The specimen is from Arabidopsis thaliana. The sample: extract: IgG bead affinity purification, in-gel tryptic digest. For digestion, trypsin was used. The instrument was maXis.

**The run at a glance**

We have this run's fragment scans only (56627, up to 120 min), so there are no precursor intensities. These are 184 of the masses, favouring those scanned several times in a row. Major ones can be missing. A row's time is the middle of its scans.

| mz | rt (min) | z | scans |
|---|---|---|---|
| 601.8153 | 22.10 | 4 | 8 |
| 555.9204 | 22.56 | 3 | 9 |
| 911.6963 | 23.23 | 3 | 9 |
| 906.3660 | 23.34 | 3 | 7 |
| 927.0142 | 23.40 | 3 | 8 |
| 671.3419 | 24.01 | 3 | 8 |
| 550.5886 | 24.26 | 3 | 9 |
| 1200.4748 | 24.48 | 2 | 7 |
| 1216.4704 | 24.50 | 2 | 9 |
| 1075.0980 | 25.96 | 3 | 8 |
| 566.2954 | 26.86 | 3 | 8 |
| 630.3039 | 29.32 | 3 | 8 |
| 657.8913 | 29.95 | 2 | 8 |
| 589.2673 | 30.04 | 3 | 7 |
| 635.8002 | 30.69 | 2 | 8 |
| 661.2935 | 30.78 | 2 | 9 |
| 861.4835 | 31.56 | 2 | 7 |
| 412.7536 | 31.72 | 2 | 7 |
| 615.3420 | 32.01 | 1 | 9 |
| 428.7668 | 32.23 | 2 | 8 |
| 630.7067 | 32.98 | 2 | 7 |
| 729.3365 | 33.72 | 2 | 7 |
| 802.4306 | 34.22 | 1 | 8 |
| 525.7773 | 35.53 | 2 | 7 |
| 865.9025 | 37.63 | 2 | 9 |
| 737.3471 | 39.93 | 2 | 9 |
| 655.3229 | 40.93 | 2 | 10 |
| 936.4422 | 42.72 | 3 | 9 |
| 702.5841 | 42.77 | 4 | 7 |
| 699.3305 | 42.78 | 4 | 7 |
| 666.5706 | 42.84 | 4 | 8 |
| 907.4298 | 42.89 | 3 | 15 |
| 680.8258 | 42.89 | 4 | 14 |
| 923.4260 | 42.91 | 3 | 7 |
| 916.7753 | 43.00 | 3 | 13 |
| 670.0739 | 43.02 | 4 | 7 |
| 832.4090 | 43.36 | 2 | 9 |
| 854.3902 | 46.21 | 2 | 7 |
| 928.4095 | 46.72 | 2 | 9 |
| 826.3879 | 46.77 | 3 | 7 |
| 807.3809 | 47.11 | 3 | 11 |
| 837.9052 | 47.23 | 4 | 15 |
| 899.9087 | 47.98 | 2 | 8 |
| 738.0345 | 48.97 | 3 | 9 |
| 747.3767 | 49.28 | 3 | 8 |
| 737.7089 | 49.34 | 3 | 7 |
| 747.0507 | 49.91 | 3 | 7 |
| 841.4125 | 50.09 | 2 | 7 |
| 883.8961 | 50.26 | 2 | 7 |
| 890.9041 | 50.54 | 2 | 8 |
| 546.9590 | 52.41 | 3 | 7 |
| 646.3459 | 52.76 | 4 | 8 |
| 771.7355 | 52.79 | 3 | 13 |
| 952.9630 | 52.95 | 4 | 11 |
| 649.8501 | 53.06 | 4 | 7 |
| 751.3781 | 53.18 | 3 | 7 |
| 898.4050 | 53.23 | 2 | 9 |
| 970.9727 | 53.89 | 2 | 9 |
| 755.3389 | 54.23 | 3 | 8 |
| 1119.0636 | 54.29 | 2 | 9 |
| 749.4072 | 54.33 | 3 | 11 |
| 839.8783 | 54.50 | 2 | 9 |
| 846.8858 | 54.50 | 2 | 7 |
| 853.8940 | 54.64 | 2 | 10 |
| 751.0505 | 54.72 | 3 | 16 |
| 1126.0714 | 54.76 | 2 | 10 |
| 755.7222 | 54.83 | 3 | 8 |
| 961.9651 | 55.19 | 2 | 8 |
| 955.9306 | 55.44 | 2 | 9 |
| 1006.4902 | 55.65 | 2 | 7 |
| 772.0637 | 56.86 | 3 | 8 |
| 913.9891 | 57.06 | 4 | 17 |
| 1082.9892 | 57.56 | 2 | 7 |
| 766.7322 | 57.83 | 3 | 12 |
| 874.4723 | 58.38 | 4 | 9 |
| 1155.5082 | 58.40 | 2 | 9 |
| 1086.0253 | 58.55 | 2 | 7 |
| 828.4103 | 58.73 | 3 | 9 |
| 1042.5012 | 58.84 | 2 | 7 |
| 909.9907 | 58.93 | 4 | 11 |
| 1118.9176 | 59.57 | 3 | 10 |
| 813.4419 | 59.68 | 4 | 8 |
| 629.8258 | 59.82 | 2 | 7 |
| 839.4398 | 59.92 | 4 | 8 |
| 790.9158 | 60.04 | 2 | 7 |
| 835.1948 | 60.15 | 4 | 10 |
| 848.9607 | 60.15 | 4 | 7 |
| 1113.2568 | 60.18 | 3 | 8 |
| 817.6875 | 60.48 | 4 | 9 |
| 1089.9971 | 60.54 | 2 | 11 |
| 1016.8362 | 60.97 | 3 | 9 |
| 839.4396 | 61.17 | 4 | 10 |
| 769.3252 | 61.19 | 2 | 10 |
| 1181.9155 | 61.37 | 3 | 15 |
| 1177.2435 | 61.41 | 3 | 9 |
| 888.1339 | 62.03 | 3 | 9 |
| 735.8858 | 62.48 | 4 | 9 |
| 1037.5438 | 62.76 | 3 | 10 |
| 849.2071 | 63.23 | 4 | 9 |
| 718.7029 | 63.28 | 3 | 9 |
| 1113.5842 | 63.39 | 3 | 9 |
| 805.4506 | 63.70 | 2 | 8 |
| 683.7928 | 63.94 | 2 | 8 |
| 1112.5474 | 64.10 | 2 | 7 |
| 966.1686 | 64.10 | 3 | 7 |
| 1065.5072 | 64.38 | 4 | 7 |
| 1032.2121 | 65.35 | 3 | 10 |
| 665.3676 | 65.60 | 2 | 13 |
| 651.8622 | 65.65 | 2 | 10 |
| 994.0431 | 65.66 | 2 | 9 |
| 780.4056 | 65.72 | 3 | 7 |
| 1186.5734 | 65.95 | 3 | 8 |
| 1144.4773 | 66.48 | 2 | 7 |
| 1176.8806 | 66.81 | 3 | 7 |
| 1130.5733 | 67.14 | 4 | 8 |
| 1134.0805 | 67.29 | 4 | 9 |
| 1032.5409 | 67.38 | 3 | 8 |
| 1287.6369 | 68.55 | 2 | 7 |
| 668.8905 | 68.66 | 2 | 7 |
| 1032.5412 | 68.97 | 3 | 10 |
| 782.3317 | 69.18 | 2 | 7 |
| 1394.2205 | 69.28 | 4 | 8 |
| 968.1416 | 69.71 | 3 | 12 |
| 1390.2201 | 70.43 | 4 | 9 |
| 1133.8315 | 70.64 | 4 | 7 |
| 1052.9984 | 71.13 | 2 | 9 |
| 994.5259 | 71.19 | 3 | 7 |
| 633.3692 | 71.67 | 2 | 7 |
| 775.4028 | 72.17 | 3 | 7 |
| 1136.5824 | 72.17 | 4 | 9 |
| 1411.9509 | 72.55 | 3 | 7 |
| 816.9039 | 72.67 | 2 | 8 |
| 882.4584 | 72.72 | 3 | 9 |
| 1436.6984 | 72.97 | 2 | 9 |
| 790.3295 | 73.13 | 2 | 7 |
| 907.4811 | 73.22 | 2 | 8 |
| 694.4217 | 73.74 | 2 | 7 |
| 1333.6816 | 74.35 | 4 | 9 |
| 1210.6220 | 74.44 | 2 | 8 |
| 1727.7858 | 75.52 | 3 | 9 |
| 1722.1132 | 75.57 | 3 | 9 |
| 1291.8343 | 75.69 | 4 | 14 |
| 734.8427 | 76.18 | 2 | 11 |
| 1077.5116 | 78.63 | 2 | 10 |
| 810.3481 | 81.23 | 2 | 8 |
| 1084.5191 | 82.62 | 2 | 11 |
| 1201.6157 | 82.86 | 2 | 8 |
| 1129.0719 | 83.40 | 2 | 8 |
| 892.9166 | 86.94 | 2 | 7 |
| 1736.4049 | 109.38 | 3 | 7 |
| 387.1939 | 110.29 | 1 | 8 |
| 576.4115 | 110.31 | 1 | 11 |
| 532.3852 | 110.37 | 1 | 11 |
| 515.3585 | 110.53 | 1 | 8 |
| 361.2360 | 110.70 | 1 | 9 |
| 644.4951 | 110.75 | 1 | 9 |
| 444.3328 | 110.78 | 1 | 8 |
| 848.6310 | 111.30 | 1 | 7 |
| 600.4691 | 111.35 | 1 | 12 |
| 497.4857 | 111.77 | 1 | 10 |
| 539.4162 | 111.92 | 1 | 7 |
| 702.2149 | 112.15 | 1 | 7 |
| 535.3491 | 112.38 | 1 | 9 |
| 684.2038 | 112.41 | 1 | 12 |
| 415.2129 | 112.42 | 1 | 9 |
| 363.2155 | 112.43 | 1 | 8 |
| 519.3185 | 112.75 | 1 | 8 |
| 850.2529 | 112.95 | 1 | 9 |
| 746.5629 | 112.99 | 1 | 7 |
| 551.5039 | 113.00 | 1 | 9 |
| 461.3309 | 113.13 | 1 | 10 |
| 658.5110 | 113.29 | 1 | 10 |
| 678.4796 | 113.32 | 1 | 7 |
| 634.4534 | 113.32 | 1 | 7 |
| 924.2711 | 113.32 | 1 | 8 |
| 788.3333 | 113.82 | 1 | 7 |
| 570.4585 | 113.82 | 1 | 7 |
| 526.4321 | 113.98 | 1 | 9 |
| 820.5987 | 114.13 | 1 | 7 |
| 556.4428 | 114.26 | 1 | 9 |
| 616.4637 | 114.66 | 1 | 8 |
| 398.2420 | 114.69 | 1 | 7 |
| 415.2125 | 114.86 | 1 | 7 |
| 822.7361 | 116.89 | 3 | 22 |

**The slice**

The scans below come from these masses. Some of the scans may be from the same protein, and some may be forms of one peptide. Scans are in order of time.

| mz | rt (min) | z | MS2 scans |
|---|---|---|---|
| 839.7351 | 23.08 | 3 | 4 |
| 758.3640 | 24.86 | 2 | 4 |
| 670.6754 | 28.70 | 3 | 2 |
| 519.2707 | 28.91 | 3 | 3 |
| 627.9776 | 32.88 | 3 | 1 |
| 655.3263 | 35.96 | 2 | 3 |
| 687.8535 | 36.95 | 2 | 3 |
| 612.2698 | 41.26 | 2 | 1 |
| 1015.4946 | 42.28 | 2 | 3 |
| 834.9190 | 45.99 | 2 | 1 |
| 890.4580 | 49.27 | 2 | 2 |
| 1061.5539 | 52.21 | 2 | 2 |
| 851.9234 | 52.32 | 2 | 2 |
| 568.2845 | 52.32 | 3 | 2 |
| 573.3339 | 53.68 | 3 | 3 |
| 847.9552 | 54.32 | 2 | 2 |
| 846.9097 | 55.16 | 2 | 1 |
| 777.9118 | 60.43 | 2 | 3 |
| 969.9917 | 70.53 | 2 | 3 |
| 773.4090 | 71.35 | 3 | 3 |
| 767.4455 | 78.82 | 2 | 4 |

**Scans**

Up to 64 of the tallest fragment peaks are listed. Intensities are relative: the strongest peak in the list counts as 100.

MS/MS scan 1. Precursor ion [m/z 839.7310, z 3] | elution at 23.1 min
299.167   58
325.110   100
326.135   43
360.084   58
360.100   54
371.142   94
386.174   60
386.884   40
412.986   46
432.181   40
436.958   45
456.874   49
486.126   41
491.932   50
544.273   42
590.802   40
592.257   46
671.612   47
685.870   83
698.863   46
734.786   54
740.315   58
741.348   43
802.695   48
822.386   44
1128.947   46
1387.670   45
Assigned peaks: no assignments
Candidate peptides: unidentified

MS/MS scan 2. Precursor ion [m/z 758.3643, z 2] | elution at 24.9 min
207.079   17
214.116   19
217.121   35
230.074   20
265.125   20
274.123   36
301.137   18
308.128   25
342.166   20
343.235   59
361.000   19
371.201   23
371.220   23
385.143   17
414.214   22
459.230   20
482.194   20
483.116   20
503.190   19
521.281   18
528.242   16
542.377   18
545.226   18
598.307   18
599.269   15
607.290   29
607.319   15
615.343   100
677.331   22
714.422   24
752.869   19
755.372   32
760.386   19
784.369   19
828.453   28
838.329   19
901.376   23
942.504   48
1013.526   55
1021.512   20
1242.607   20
Assigned peaks: 343.235 [y3 +PVK], 615.343 [y6 +SNA], 714.422 [y7 +V], 828.453 [y8 +N], 942.504 [y9 +N], 1013.526 [y10 +A], 1242.607 [y12 +ND], 274.123 [b2 +LC[+57.0215]], 503.190 [b4 +ND], 901.376 [b8]
Candidate peptides:
#1 LC[+57.0215]NDANNVSNAPVK (confidence 99%)
Source protein: Poly [ADP-ribose] polymerase 2 (PARP2, Q11207)

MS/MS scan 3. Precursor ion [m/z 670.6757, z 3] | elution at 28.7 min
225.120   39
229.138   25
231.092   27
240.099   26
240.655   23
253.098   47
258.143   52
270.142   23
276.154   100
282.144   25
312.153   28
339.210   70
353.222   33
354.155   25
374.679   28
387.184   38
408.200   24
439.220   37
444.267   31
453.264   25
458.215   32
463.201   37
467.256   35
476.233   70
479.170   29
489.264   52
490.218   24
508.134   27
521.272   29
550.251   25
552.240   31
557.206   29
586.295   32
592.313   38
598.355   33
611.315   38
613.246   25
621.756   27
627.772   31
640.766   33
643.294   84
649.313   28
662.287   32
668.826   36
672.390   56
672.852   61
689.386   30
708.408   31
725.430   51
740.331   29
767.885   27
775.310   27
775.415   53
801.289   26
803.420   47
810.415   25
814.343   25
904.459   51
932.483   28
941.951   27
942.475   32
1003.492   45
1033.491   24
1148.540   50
Assigned peaks: 276.154 [y2 +EK], 476.233 [y4 +AE], 775.415 [y7 +SLV], 904.459 [y8 +E], 1033.491 [y9 +E], 1148.540 [y10 +D], 643.294 [y11 2+ +H], 725.430 [b6], 489.264 [b8 2+ +HD], 767.885 [b13 2+], 803.420 [b14 2+ +A], 258.143 [y2-H2O], 387.184 [y3-H2O], 467.256 [b4-NH3], 708.408 [b6-NH3]
Candidate peptides:
#1 KVQQLQHDEESLVAEEK (confidence 99%)
Source protein: hypothetical protein (AT9943_LOCUS8862, A0A7G2EFB2)

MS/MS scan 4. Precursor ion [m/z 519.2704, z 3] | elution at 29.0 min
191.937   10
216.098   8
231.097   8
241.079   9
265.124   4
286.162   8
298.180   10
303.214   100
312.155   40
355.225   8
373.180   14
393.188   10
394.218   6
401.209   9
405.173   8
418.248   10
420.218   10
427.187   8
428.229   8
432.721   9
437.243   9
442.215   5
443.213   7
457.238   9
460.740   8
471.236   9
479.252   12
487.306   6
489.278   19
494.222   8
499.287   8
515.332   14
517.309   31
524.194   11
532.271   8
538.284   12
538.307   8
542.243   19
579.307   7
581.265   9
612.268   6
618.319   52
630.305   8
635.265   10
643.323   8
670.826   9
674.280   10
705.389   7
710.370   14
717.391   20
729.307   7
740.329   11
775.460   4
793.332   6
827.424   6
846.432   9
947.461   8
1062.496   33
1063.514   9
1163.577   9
Assigned peaks: 303.214 [y2 +KR], 418.248 [y3 +D], 489.278 [y4 +A], 618.319 [y5 +E], 717.391 [y6 +V], 846.432 [y7 +E], 1062.496 [y9 +DT], 298.180 [b3 +VPT], 710.370 [b7], 401.209 [y3-NH3], 312.155 [internal-PVD], 542.243 [internal-PVDTE]
Candidate peptides:
#1 VPTPVDTEVEADKR (confidence 99%)
Source protein: Twinkle homolog protein, chloroplastic/mitochondrial (At1g30680, B5X582)

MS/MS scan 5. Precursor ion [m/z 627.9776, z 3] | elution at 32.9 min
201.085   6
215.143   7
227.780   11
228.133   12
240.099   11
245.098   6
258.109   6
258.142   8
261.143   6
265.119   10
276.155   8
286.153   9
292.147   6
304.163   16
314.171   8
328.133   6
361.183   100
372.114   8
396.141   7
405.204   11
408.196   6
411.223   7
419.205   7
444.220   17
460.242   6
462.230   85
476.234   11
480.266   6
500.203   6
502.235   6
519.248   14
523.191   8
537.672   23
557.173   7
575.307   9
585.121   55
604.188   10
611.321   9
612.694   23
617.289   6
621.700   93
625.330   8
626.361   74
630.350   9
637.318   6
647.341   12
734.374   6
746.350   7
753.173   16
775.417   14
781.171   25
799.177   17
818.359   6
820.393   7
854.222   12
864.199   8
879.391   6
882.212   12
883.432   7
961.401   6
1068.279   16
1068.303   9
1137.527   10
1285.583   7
Against scan 3, the neutral mass is about 128.09 Da lighter. Recurring here: that scan's y2, y4 and y7.
Assigned peaks: 276.155 [y2 +EK], 476.234 [y4 +AE], 575.307 [y5 +V], 775.417 [y7 +SL], 1285.583 [y11], 228.133 [b2 +VQ], 258.142 [y2-H2O], 444.220 [y8-NH3 2+]
Candidate peptides:
#1 VQQLQHDEESLVAEEK (confidence 90%)
Source protein: hypothetical protein (AT9943_LOCUS8862, A0A7G2EFB2)

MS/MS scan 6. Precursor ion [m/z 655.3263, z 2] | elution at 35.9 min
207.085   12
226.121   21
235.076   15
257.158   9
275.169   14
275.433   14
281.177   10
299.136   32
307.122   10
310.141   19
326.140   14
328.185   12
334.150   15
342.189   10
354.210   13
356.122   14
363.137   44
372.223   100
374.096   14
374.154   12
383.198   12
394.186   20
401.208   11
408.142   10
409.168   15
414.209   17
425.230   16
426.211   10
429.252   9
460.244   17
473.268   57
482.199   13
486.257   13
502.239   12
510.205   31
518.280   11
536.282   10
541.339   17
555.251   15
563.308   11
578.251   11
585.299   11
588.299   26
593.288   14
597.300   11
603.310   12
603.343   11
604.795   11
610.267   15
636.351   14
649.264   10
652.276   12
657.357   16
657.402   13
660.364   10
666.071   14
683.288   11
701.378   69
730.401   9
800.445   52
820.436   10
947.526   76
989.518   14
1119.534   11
Assigned peaks: 275.169 [y2 +QK], 372.223 [y3 +P], 473.268 [y4 +T], 588.299 [y5 +D], 701.378 [y6 +I], 800.445 [y7 +V], 947.526 [y8 +F], 235.076 [b2 +M[+15.9949]S], 363.137 [b3 +Q], 510.205 [b4 +F], 354.210 [y3-H2O], 342.189 [y6-H2O 2+], 299.136 [b3-CH4SO], 328.185 [internal-VID]
Candidate peptides:
#1 M[+15.9949]SQFVIDTPQK (confidence 99%)
Source protein: Poly [ADP-ribose] polymerase 2 (PARP2, Q11207)

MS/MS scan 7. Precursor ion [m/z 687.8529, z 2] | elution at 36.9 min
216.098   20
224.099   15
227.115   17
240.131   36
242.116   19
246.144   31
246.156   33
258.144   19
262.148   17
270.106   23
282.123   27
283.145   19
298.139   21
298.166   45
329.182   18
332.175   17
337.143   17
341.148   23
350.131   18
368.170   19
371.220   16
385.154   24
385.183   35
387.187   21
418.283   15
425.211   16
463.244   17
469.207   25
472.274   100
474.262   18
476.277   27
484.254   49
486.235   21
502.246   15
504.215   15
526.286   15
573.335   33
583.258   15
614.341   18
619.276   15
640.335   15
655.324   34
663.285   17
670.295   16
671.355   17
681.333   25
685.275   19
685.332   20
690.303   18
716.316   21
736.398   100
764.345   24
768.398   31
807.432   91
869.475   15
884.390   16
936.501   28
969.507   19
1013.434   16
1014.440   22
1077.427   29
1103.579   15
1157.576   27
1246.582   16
Assigned peaks: 246.156 [y2 +AR], 474.262 [y4 +VE], 573.335 [y5 +V], 736.398 [y6 +Y], 807.432 [y7 +A], 1103.579 [y10 +PAQ]
Candidate peptides:
#1 VDGPAQAYVVEAR (confidence 99%)
Source protein: Translation initiation factor IF-2, mitochondrial (At4g11160, Q67ZW2)

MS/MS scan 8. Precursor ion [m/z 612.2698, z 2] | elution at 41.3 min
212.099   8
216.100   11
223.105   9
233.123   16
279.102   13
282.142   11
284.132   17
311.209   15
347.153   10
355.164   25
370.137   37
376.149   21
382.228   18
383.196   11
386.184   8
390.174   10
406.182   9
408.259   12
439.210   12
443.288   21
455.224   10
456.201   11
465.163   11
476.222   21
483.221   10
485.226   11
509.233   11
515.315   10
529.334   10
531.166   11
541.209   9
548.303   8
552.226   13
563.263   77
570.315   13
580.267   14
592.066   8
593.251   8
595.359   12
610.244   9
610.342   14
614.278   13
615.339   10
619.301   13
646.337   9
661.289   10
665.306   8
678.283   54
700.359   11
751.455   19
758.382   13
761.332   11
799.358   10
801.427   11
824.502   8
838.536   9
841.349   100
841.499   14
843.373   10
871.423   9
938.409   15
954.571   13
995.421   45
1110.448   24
Assigned peaks: 476.222 [y3 +WDR], 563.263 [y4 +S], 678.283 [y5 +D], 841.349 [y6 +Y], 938.409 [y7 +P], 995.421 [y8 +G], 1110.448 [y9 +D], 383.196 [b4], 661.289 [b6 +YD], 376.149 [internal-PYD]
Candidate peptides:
#1 LDGPYDSWDR (confidence 99%)
Source protein: Poly [ADP-ribose] polymerase 2 (PARP2, Q11207)

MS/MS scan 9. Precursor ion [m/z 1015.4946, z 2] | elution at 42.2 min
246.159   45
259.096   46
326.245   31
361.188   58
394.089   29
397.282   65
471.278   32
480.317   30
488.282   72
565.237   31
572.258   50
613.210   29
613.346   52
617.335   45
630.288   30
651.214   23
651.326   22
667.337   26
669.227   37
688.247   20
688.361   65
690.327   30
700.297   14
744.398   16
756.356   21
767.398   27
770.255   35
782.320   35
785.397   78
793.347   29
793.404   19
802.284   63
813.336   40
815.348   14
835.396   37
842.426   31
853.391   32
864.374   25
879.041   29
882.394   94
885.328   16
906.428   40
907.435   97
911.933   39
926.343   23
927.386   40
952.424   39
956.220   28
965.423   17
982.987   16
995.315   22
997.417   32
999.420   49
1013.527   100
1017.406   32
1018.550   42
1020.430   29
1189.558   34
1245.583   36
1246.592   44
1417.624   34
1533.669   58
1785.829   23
Assigned peaks: 246.159 [y2 +AR], 488.282 [y4 +EI], 617.335 [y5 +E], 688.361 [y6 +A], 835.396 [y7 +M[+15.9949]], 906.428 [y8 +A], 1245.583 [y12], 1417.624 [y14 +GD], 326.245 [b3 +IVI], 397.282 [b4 +A], 613.346 [b6 +TD], 785.397 [b8 +GD], 842.426 [b9 +G], 480.317 [b5-H2O], 767.398 [b8-H2O], 1246.592 [y12 isotope]
Candidate peptides:
#1 IVIATDGDGPGQAM[+15.9949]AEEIAR (confidence 99%)
Source protein: Twinkle homolog protein, chloroplastic/mitochondrial (At1g30680, B5X582)

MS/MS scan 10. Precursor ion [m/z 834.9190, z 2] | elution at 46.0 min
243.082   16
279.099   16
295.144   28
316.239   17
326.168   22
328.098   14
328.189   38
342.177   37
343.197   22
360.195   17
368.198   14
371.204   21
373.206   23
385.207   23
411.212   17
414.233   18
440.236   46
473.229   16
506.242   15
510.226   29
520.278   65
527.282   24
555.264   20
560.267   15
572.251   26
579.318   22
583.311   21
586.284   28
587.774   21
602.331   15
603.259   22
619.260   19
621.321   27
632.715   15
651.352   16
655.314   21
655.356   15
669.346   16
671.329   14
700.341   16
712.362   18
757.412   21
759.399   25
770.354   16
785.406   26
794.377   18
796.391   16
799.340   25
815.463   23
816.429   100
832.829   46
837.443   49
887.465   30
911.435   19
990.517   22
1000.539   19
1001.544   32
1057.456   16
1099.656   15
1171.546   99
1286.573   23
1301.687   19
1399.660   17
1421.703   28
Assigned peaks: 440.236 [y3 +HQR], 555.264 [y4 +D], 911.435 [y7 +NEL], 1171.546 [y9 +PY], 586.284 [y9 2+], 1286.573 [y10 +D], 1399.660 [y11 +I], 700.341 [y11 2+], 1057.456 [y8-NH3]
Candidate peptides:
#1 GLVIDPYNELDHQR (confidence 90%)
Source protein: Twinkle homolog protein, chloroplastic/mitochondrial (At1g30680, B5X582)

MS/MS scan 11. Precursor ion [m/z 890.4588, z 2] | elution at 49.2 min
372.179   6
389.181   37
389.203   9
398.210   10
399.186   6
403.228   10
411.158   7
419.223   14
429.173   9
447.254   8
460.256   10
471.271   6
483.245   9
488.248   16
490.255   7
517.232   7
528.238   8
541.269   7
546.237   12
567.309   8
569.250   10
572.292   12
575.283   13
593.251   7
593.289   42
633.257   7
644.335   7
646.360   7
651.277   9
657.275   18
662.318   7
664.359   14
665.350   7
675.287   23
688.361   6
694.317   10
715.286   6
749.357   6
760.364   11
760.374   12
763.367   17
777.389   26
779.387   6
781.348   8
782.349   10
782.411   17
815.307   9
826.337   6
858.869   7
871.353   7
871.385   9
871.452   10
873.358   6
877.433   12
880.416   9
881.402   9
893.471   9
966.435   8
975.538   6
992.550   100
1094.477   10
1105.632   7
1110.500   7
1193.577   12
Assigned peaks: 782.411 [y6], 992.550 [y8 +PI], 1105.632 [y9 +I], 546.237 [b5], 675.287 [b6 +E], 399.186 [b4-H2O], 657.275 [b6-H2O]
Candidate peptides:
#1 SESLEEIPIHDELIR (confidence 90%)
Source protein: hypothetical protein (AT9943_LOCUS8862, A0A7G2EFB2)

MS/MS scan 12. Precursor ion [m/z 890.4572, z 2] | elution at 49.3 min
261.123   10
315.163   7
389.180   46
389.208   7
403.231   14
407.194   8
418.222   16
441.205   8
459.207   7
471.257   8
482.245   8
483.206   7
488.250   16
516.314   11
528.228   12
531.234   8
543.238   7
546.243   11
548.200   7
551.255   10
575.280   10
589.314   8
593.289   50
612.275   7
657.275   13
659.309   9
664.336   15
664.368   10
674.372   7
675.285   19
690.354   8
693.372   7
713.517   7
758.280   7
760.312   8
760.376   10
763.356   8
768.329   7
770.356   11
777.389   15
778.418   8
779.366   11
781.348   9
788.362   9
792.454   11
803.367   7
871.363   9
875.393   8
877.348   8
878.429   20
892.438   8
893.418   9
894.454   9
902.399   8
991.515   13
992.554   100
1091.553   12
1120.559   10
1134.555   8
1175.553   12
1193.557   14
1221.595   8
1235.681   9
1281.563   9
The same precursor as scan 11 and at about the same time. Recurring here: that scan's b5, b6 and y8.
Assigned peaks: 992.554 [y8], 546.243 [b5], 675.285 [b6 +E], 788.362 [b7 +I], 528.228 [b5-H2O], 657.275 [b6-H2O], 770.356 [b7-H2O], 760.376 [a7], 459.207 [internal-ESLE]
Candidate peptides:
#1 SESLEEIPIHDELIR (confidence 60%)
Source protein: hypothetical protein (AT9943_LOCUS8862, A0A7G2EFB2), if the peptide is right

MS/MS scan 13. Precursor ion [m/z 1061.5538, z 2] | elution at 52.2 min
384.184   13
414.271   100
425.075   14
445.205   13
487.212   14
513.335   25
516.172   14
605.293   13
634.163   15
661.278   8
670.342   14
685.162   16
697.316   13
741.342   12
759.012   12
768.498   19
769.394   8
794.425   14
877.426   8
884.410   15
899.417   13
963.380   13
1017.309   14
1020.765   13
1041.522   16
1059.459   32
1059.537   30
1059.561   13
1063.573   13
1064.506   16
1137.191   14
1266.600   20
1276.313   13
Assigned peaks: 414.271 [y4], 513.335 [y5 +V], 768.498 [y8 +GVV], 384.184 [b4], 697.316 [b7 +PSE]
Candidate peptides:
#1 TAPNPSEAQTLEDGVVVPLGK (confidence 90%)
Source protein: Poly [ADP-ribose] polymerase 2 (PARP2, Q11207)

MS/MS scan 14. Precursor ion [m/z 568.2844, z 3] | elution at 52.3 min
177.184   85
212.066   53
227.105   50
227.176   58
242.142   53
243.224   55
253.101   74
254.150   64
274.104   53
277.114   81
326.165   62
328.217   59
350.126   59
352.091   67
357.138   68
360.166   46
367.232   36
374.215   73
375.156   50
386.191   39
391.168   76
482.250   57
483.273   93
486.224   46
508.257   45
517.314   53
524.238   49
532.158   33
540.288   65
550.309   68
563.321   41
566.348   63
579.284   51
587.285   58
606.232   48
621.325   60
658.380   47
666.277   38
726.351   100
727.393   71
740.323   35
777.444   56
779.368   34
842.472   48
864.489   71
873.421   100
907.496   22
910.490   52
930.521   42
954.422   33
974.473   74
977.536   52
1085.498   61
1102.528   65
Assigned peaks: 540.288 [y4], 726.351 [y6 +EG], 873.421 [y7 +F], 974.473 [y8 +T], 1102.528 [y9 +Q], 274.104 [b3 +TDG], 375.156 [b4 +T], 1085.498 [y9-NH3], 357.138 [b4-H2O]
Candidate peptides:
#1 TDGTLLQTFEGHLDR (confidence 99%)
Source protein: U4/U6 small nuclear ribonucleoprotein PRP4-like protein (LIS, O22212)

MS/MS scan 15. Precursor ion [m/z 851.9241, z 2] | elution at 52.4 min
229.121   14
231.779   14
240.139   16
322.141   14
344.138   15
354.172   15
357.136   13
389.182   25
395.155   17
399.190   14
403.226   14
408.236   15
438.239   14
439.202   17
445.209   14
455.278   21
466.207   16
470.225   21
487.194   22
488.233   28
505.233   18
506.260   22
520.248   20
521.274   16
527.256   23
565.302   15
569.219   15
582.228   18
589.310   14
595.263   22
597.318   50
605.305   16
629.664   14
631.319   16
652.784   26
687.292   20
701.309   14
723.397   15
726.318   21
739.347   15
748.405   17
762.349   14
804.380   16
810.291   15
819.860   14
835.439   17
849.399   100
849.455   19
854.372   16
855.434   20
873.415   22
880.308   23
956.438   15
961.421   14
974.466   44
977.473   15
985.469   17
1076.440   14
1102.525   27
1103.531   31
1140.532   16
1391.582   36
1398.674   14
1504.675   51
The same neutral mass as scan 14, in a different charge state and at about the same time. Shared peaks include that scan's y7, y8 and y9.
Assigned peaks: 403.226 [y3 +LDR], 597.318 [y5 +GH], 873.415 [y7 +FE], 974.466 [y8 +T], 1102.525 [y9 +Q], 488.233 [b5], 357.136 [b4-H2O], 470.225 [b5-H2O], 1103.531 [y9 isotope]
Candidate peptides:
#1 TDGTLLQTFEGHLDR (confidence 90%)
Source protein: U4/U6 small nuclear ribonucleoprotein PRP4-like protein (LIS, O22212)

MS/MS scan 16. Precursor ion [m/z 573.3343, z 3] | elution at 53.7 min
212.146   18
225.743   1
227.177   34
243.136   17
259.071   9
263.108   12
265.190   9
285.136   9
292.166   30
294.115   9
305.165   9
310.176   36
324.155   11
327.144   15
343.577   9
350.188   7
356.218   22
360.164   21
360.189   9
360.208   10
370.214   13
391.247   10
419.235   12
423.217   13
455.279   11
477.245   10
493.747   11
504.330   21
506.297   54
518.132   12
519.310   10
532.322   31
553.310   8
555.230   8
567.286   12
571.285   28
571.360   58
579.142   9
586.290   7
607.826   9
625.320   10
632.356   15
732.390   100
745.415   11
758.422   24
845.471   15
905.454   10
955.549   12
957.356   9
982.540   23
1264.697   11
Assigned peaks: 310.176 [y2 +YK], 506.297 [y4 +PV], 732.390 [y6 +PE], 845.471 [y7 +I], 982.540 [y8 +H], 632.356 [y11 2+ +PLA], 227.177 [b2 +LI], 356.218 [b3 +E], 455.279 [b4 +V], 292.166 [y2-H2O], 324.155 [internal-PEP], 360.189 [internal-PVY], 477.245 [internal-HIPE], 532.322 [internal-PLAHI], 586.290 [internal-PEPVY]
Candidate peptides:
#1 LIEVPLAHIPEPVYK (confidence 99%)
Source protein: At1g70770 (F15H11.2, Q9S791)

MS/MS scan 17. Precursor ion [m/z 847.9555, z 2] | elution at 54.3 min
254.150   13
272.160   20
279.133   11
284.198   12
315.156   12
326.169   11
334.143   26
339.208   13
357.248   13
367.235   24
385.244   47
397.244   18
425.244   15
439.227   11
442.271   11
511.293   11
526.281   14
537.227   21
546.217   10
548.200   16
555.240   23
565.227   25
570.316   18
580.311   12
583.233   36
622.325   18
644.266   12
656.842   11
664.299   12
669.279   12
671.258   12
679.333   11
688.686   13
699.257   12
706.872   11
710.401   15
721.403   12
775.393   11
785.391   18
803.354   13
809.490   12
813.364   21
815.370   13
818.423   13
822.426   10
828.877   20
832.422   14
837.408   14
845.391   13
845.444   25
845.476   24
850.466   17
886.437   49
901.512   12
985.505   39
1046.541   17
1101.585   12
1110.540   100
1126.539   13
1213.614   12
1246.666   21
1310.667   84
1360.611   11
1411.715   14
Assigned peaks: 622.325 [y5], 785.391 [y6 +Y], 886.437 [y7 +T], 985.505 [y8 +V], 1213.614 [y10 +DL], 1310.667 [y11 +P], 1411.715 [y12 +T], 284.198 [b3 +LGI], 385.244 [b4 +T], 1246.666 [y11-CH4SO], 367.235 [b4-H2O], 357.248 [a4], 254.150 [internal-GIT-H2O], 272.160 [internal-GIT], 326.169 [internal-PDL]
Candidate peptides:
#1 LGITPDLVTYNTM[+15.9949]IK (confidence 99%)
Source protein: Pentatricopeptide repeat-containing protein At3g13150 (At3g13150, Q9LK58)

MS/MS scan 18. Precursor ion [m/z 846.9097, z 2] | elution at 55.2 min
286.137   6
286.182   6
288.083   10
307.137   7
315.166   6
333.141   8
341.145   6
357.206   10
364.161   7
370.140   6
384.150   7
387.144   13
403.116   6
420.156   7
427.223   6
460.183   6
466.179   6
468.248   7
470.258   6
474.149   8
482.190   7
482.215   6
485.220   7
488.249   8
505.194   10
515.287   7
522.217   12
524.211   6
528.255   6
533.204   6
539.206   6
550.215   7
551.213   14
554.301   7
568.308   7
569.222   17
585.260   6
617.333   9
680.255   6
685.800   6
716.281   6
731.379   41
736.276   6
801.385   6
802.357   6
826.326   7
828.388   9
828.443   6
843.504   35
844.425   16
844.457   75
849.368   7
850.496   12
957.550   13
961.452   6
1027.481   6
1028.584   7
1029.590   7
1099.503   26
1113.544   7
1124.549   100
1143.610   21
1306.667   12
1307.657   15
Assigned peaks: 617.333 [y5], 731.379 [y6 +N], 844.457 [y7 +L], 957.550 [y8 +I], 1028.584 [y9 +A], 1143.610 [y10 +D], 1306.667 [y11 +Y], 288.083 [b3 +GDD], 387.144 [b4 +V], 550.215 [b5 +Y], 736.276 [b7 +DA], 849.368 [b8 +I], 522.217 [a5], 315.166 [internal-TNV], 1029.590 [y9 isotope]
Candidate peptides:
#1 GDDVYDAILNQTNVR (confidence 99%)
Source protein: Poly [ADP-ribose] polymerase 2 (PARP2, Q11207)

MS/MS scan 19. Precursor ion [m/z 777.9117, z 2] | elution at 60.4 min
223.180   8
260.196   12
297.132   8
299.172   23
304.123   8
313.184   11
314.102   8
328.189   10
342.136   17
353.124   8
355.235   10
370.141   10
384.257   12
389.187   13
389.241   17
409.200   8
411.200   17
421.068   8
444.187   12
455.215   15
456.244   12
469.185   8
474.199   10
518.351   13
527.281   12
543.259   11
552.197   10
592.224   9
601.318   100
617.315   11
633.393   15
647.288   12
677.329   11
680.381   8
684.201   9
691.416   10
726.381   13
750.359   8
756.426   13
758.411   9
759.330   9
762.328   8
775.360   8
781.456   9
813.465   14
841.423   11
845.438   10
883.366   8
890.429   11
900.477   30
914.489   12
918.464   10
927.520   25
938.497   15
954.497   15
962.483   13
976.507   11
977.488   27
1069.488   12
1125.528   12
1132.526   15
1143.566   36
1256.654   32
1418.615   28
Assigned peaks: 260.196 [y2 +IK], 389.241 [y3 +E], 601.318 [y5 +PD], 900.477 [y7 +WI], 1143.566 [y9 +DQ], 1256.654 [y10 +L], 299.172 [b4], 527.281 [b6 +LD], 841.423 [b8 +QW], 954.497 [b9 +I], 355.235 [internal-AAVL], 455.215 [internal-IPDE], 456.244 [internal-VLDQ], 543.259 [internal-LDQW]
Candidate peptides:
#1 GAAVLDQWIPDEIK (confidence 99%)
Source protein: Poly [ADP-ribose] polymerase 2 (PARP2, Q11207)

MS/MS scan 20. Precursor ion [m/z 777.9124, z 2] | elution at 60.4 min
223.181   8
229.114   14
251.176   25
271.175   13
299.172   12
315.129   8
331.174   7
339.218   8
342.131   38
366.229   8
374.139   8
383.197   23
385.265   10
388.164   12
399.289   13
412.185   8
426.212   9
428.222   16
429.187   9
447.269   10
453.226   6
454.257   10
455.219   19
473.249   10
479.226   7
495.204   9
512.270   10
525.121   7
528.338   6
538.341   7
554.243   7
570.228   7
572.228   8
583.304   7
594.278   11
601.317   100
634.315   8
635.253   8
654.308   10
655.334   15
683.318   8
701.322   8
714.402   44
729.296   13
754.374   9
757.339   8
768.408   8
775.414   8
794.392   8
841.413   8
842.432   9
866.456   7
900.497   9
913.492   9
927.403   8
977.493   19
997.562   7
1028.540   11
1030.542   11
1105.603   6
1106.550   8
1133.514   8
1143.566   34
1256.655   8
Same precursor as scan 19 and at about the same time. The peaks in common include scan 19's b4, b8, y5, y7, y9 and y10.
Assigned peaks: 601.317 [y5], 714.402 [y6 +I], 900.497 [y7 +W], 1028.540 [y8 +Q], 1143.566 [y9 +D], 1256.655 [y10 +L], 299.172 [b4], 655.334 [b7 +LDQ], 841.413 [b8 +W], 583.304 [y5-H2O], 271.175 [a4], 342.131 [internal-PDE]
Candidate peptides:
#1 GAAVLDQWIPDEIK (confidence 90%)
Source protein: Poly [ADP-ribose] polymerase 2 (PARP2, Q11207)

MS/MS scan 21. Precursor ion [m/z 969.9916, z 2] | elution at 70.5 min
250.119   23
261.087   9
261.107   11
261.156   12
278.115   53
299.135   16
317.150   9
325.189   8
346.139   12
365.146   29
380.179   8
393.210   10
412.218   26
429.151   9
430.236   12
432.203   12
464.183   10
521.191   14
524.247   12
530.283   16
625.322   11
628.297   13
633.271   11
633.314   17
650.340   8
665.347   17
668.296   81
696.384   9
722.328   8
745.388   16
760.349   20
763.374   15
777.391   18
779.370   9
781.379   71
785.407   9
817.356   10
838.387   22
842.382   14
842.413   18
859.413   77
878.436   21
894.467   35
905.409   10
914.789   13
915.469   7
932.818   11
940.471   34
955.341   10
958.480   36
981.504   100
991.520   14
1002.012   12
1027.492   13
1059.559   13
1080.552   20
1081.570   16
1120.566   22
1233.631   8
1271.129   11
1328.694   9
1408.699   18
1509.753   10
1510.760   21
Assigned peaks: 524.247 [y4], 668.296 [y6 +GS], 781.379 [y7 +L], 894.467 [y8 +I], 981.504 [y9 +S], 1080.552 [y10 +V], 1408.699 [y13 +DNV], 1509.753 [y14 +T], 317.150 [b3 +SQT], 430.236 [b4 +I], 760.349 [b7 +TDN], 859.413 [b8 +V], 958.480 [b9 +V], 1328.694 [b13], 763.374 [y7-H2O], 299.135 [b3-H2O], 412.218 [b4-H2O], 628.297 [b6-H2O], 842.382 [b8-NH3], 940.471 [b9-H2O], 1027.492 [b10-H2O]
Candidate peptides:
#1 SQTITDNVVSILGSFDSR (confidence 99%)
Source protein: Exocyst complex component EXO70A1 (EXO70A1, Q9LZD3)

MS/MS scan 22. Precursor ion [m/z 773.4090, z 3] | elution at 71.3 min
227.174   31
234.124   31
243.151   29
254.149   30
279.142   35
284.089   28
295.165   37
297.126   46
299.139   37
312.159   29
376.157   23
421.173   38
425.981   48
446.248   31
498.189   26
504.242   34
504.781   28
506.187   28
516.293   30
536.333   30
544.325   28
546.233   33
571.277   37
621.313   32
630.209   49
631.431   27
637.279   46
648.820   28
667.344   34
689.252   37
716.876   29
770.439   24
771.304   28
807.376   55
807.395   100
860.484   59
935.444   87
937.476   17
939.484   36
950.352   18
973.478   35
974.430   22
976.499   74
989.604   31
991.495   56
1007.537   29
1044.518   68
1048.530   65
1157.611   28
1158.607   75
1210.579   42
Assigned peaks: 637.279 [y5], 807.395 [y7 +AV], 935.444 [y8 +Q], 1048.530 [y9 +L], 973.478 [b9], 1044.518 [b10 +A], 1157.611 [b11 +L], 504.242 [y4-H2O]
Candidate peptides:
#1 STGLDKLEEALLLQAVDM[+15.9949]DLK (confidence 90%)
Source protein: Translation initiation factor IF-2, mitochondrial (At4g11160, Q67ZW2)

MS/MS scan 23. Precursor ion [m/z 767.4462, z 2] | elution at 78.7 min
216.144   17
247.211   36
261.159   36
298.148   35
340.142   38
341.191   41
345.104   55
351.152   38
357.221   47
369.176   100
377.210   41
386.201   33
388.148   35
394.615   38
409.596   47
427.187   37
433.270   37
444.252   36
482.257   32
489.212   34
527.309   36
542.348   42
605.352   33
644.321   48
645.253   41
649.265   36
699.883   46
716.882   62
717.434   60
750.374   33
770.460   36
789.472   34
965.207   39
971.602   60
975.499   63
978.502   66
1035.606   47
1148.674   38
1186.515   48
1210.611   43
Assigned peaks: 605.352 [y5], 789.472 [y7 +AL], 1035.606 [y9 +FV], 1148.674 [y10 +I], 386.201 [b4], 971.602 [y9-CH4SO], 369.176 [b4-NH3], 482.257 [b5-NH3]
Candidate peptides:
#1 SQVAIFVALAM[+15.9949]VLR (confidence 50%)
Source protein: At1g70770 (F15H11.2, Q9S791), if the peptide is right

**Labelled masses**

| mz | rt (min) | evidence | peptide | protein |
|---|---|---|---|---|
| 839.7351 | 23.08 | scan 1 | unknown | - |
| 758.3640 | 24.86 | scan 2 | LC[+57.0215]NDANNVSNAPVK | PARP2 |
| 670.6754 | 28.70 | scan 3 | KVQQLQHDEESLVAEEK | hypothetical protein (A0A7G2EFB2) |
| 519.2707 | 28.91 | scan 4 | VPTPVDTEVEADKR | At1g30680 |
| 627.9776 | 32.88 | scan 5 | VQQLQHDEESLVAEEK | hypothetical protein (A0A7G2EFB2) |
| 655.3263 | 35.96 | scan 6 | M[+15.9949]SQFVIDTPQK | PARP2 |
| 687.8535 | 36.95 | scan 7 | VDGPAQAYVVEAR | Translation initiation factor IF-2, mitochondrial (Q67ZW2) |
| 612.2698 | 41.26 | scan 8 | LDGPYDSWDR | PARP2 |
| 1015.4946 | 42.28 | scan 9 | IVIATDGDGPGQAM[+15.9949]AEEIAR | At1g30680 |
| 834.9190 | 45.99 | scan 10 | GLVIDPYNELDHQR | At1g30680 |
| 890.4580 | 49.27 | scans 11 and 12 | SESLEEIPIHDELIR | hypothetical protein (A0A7G2EFB2) |
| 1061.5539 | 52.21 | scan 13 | TAPNPSEAQTLEDGVVVPLGK | PARP2 |
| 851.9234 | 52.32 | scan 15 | TDGTLLQTFEGHLDR | LIS |
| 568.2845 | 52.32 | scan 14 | TDGTLLQTFEGHLDR | LIS |
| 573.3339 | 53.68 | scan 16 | LIEVPLAHIPEPVYK | F15H11.2 |
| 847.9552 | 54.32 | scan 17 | LGITPDLVTYNTM[+15.9949]IK | At3g13150 |
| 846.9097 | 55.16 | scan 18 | GDDVYDAILNQTNVR | PARP2 |
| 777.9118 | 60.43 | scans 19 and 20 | GAAVLDQWIPDEIK | PARP2 |
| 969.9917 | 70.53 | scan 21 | SQTITDNVVSILGSFDSR | EXO70A1 |
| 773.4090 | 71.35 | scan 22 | STGLDKLEEALLLQAVDM[+15.9949]DLK | Translation initiation factor IF-2, mitochondrial (Q67ZW2) |
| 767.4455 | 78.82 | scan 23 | SQVAIFVALAM[+15.9949]VLR (uncertain) | F15H11.2, if the peptide is right |

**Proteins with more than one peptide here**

- Scans 2, 6, 8, 13, 18, 19 and 20: 6 peptides of Poly [ADP-ribose] polymerase 2 (PARP2, Q11207). These scans cover residues 99-112, 143-156, 165-179, 216-225, 372-382 and 579-599 of its 637 residues.
- Scans 3, 5 and 11: 3 peptides of hypothetical protein (AT9943_LOCUS8862, A0A7G2EFB2). These scans cover residues 255-271 and 385-399 of its 483 residues. Scan 12 may belong here too.
- Scans 4, 9 and 10: 3 peptides of Twinkle homolog protein, chloroplastic/mitochondrial (At1g30680, B5X582). These scans cover residues 90-103, 343-362 and 569-582 of its 709 residues.
- Scans 7 and 22: 2 peptides of Translation initiation factor IF-2, mitochondrial (At4g11160, Q67ZW2). These scans cover residues 368-388 and 391-403 of its 743 residues.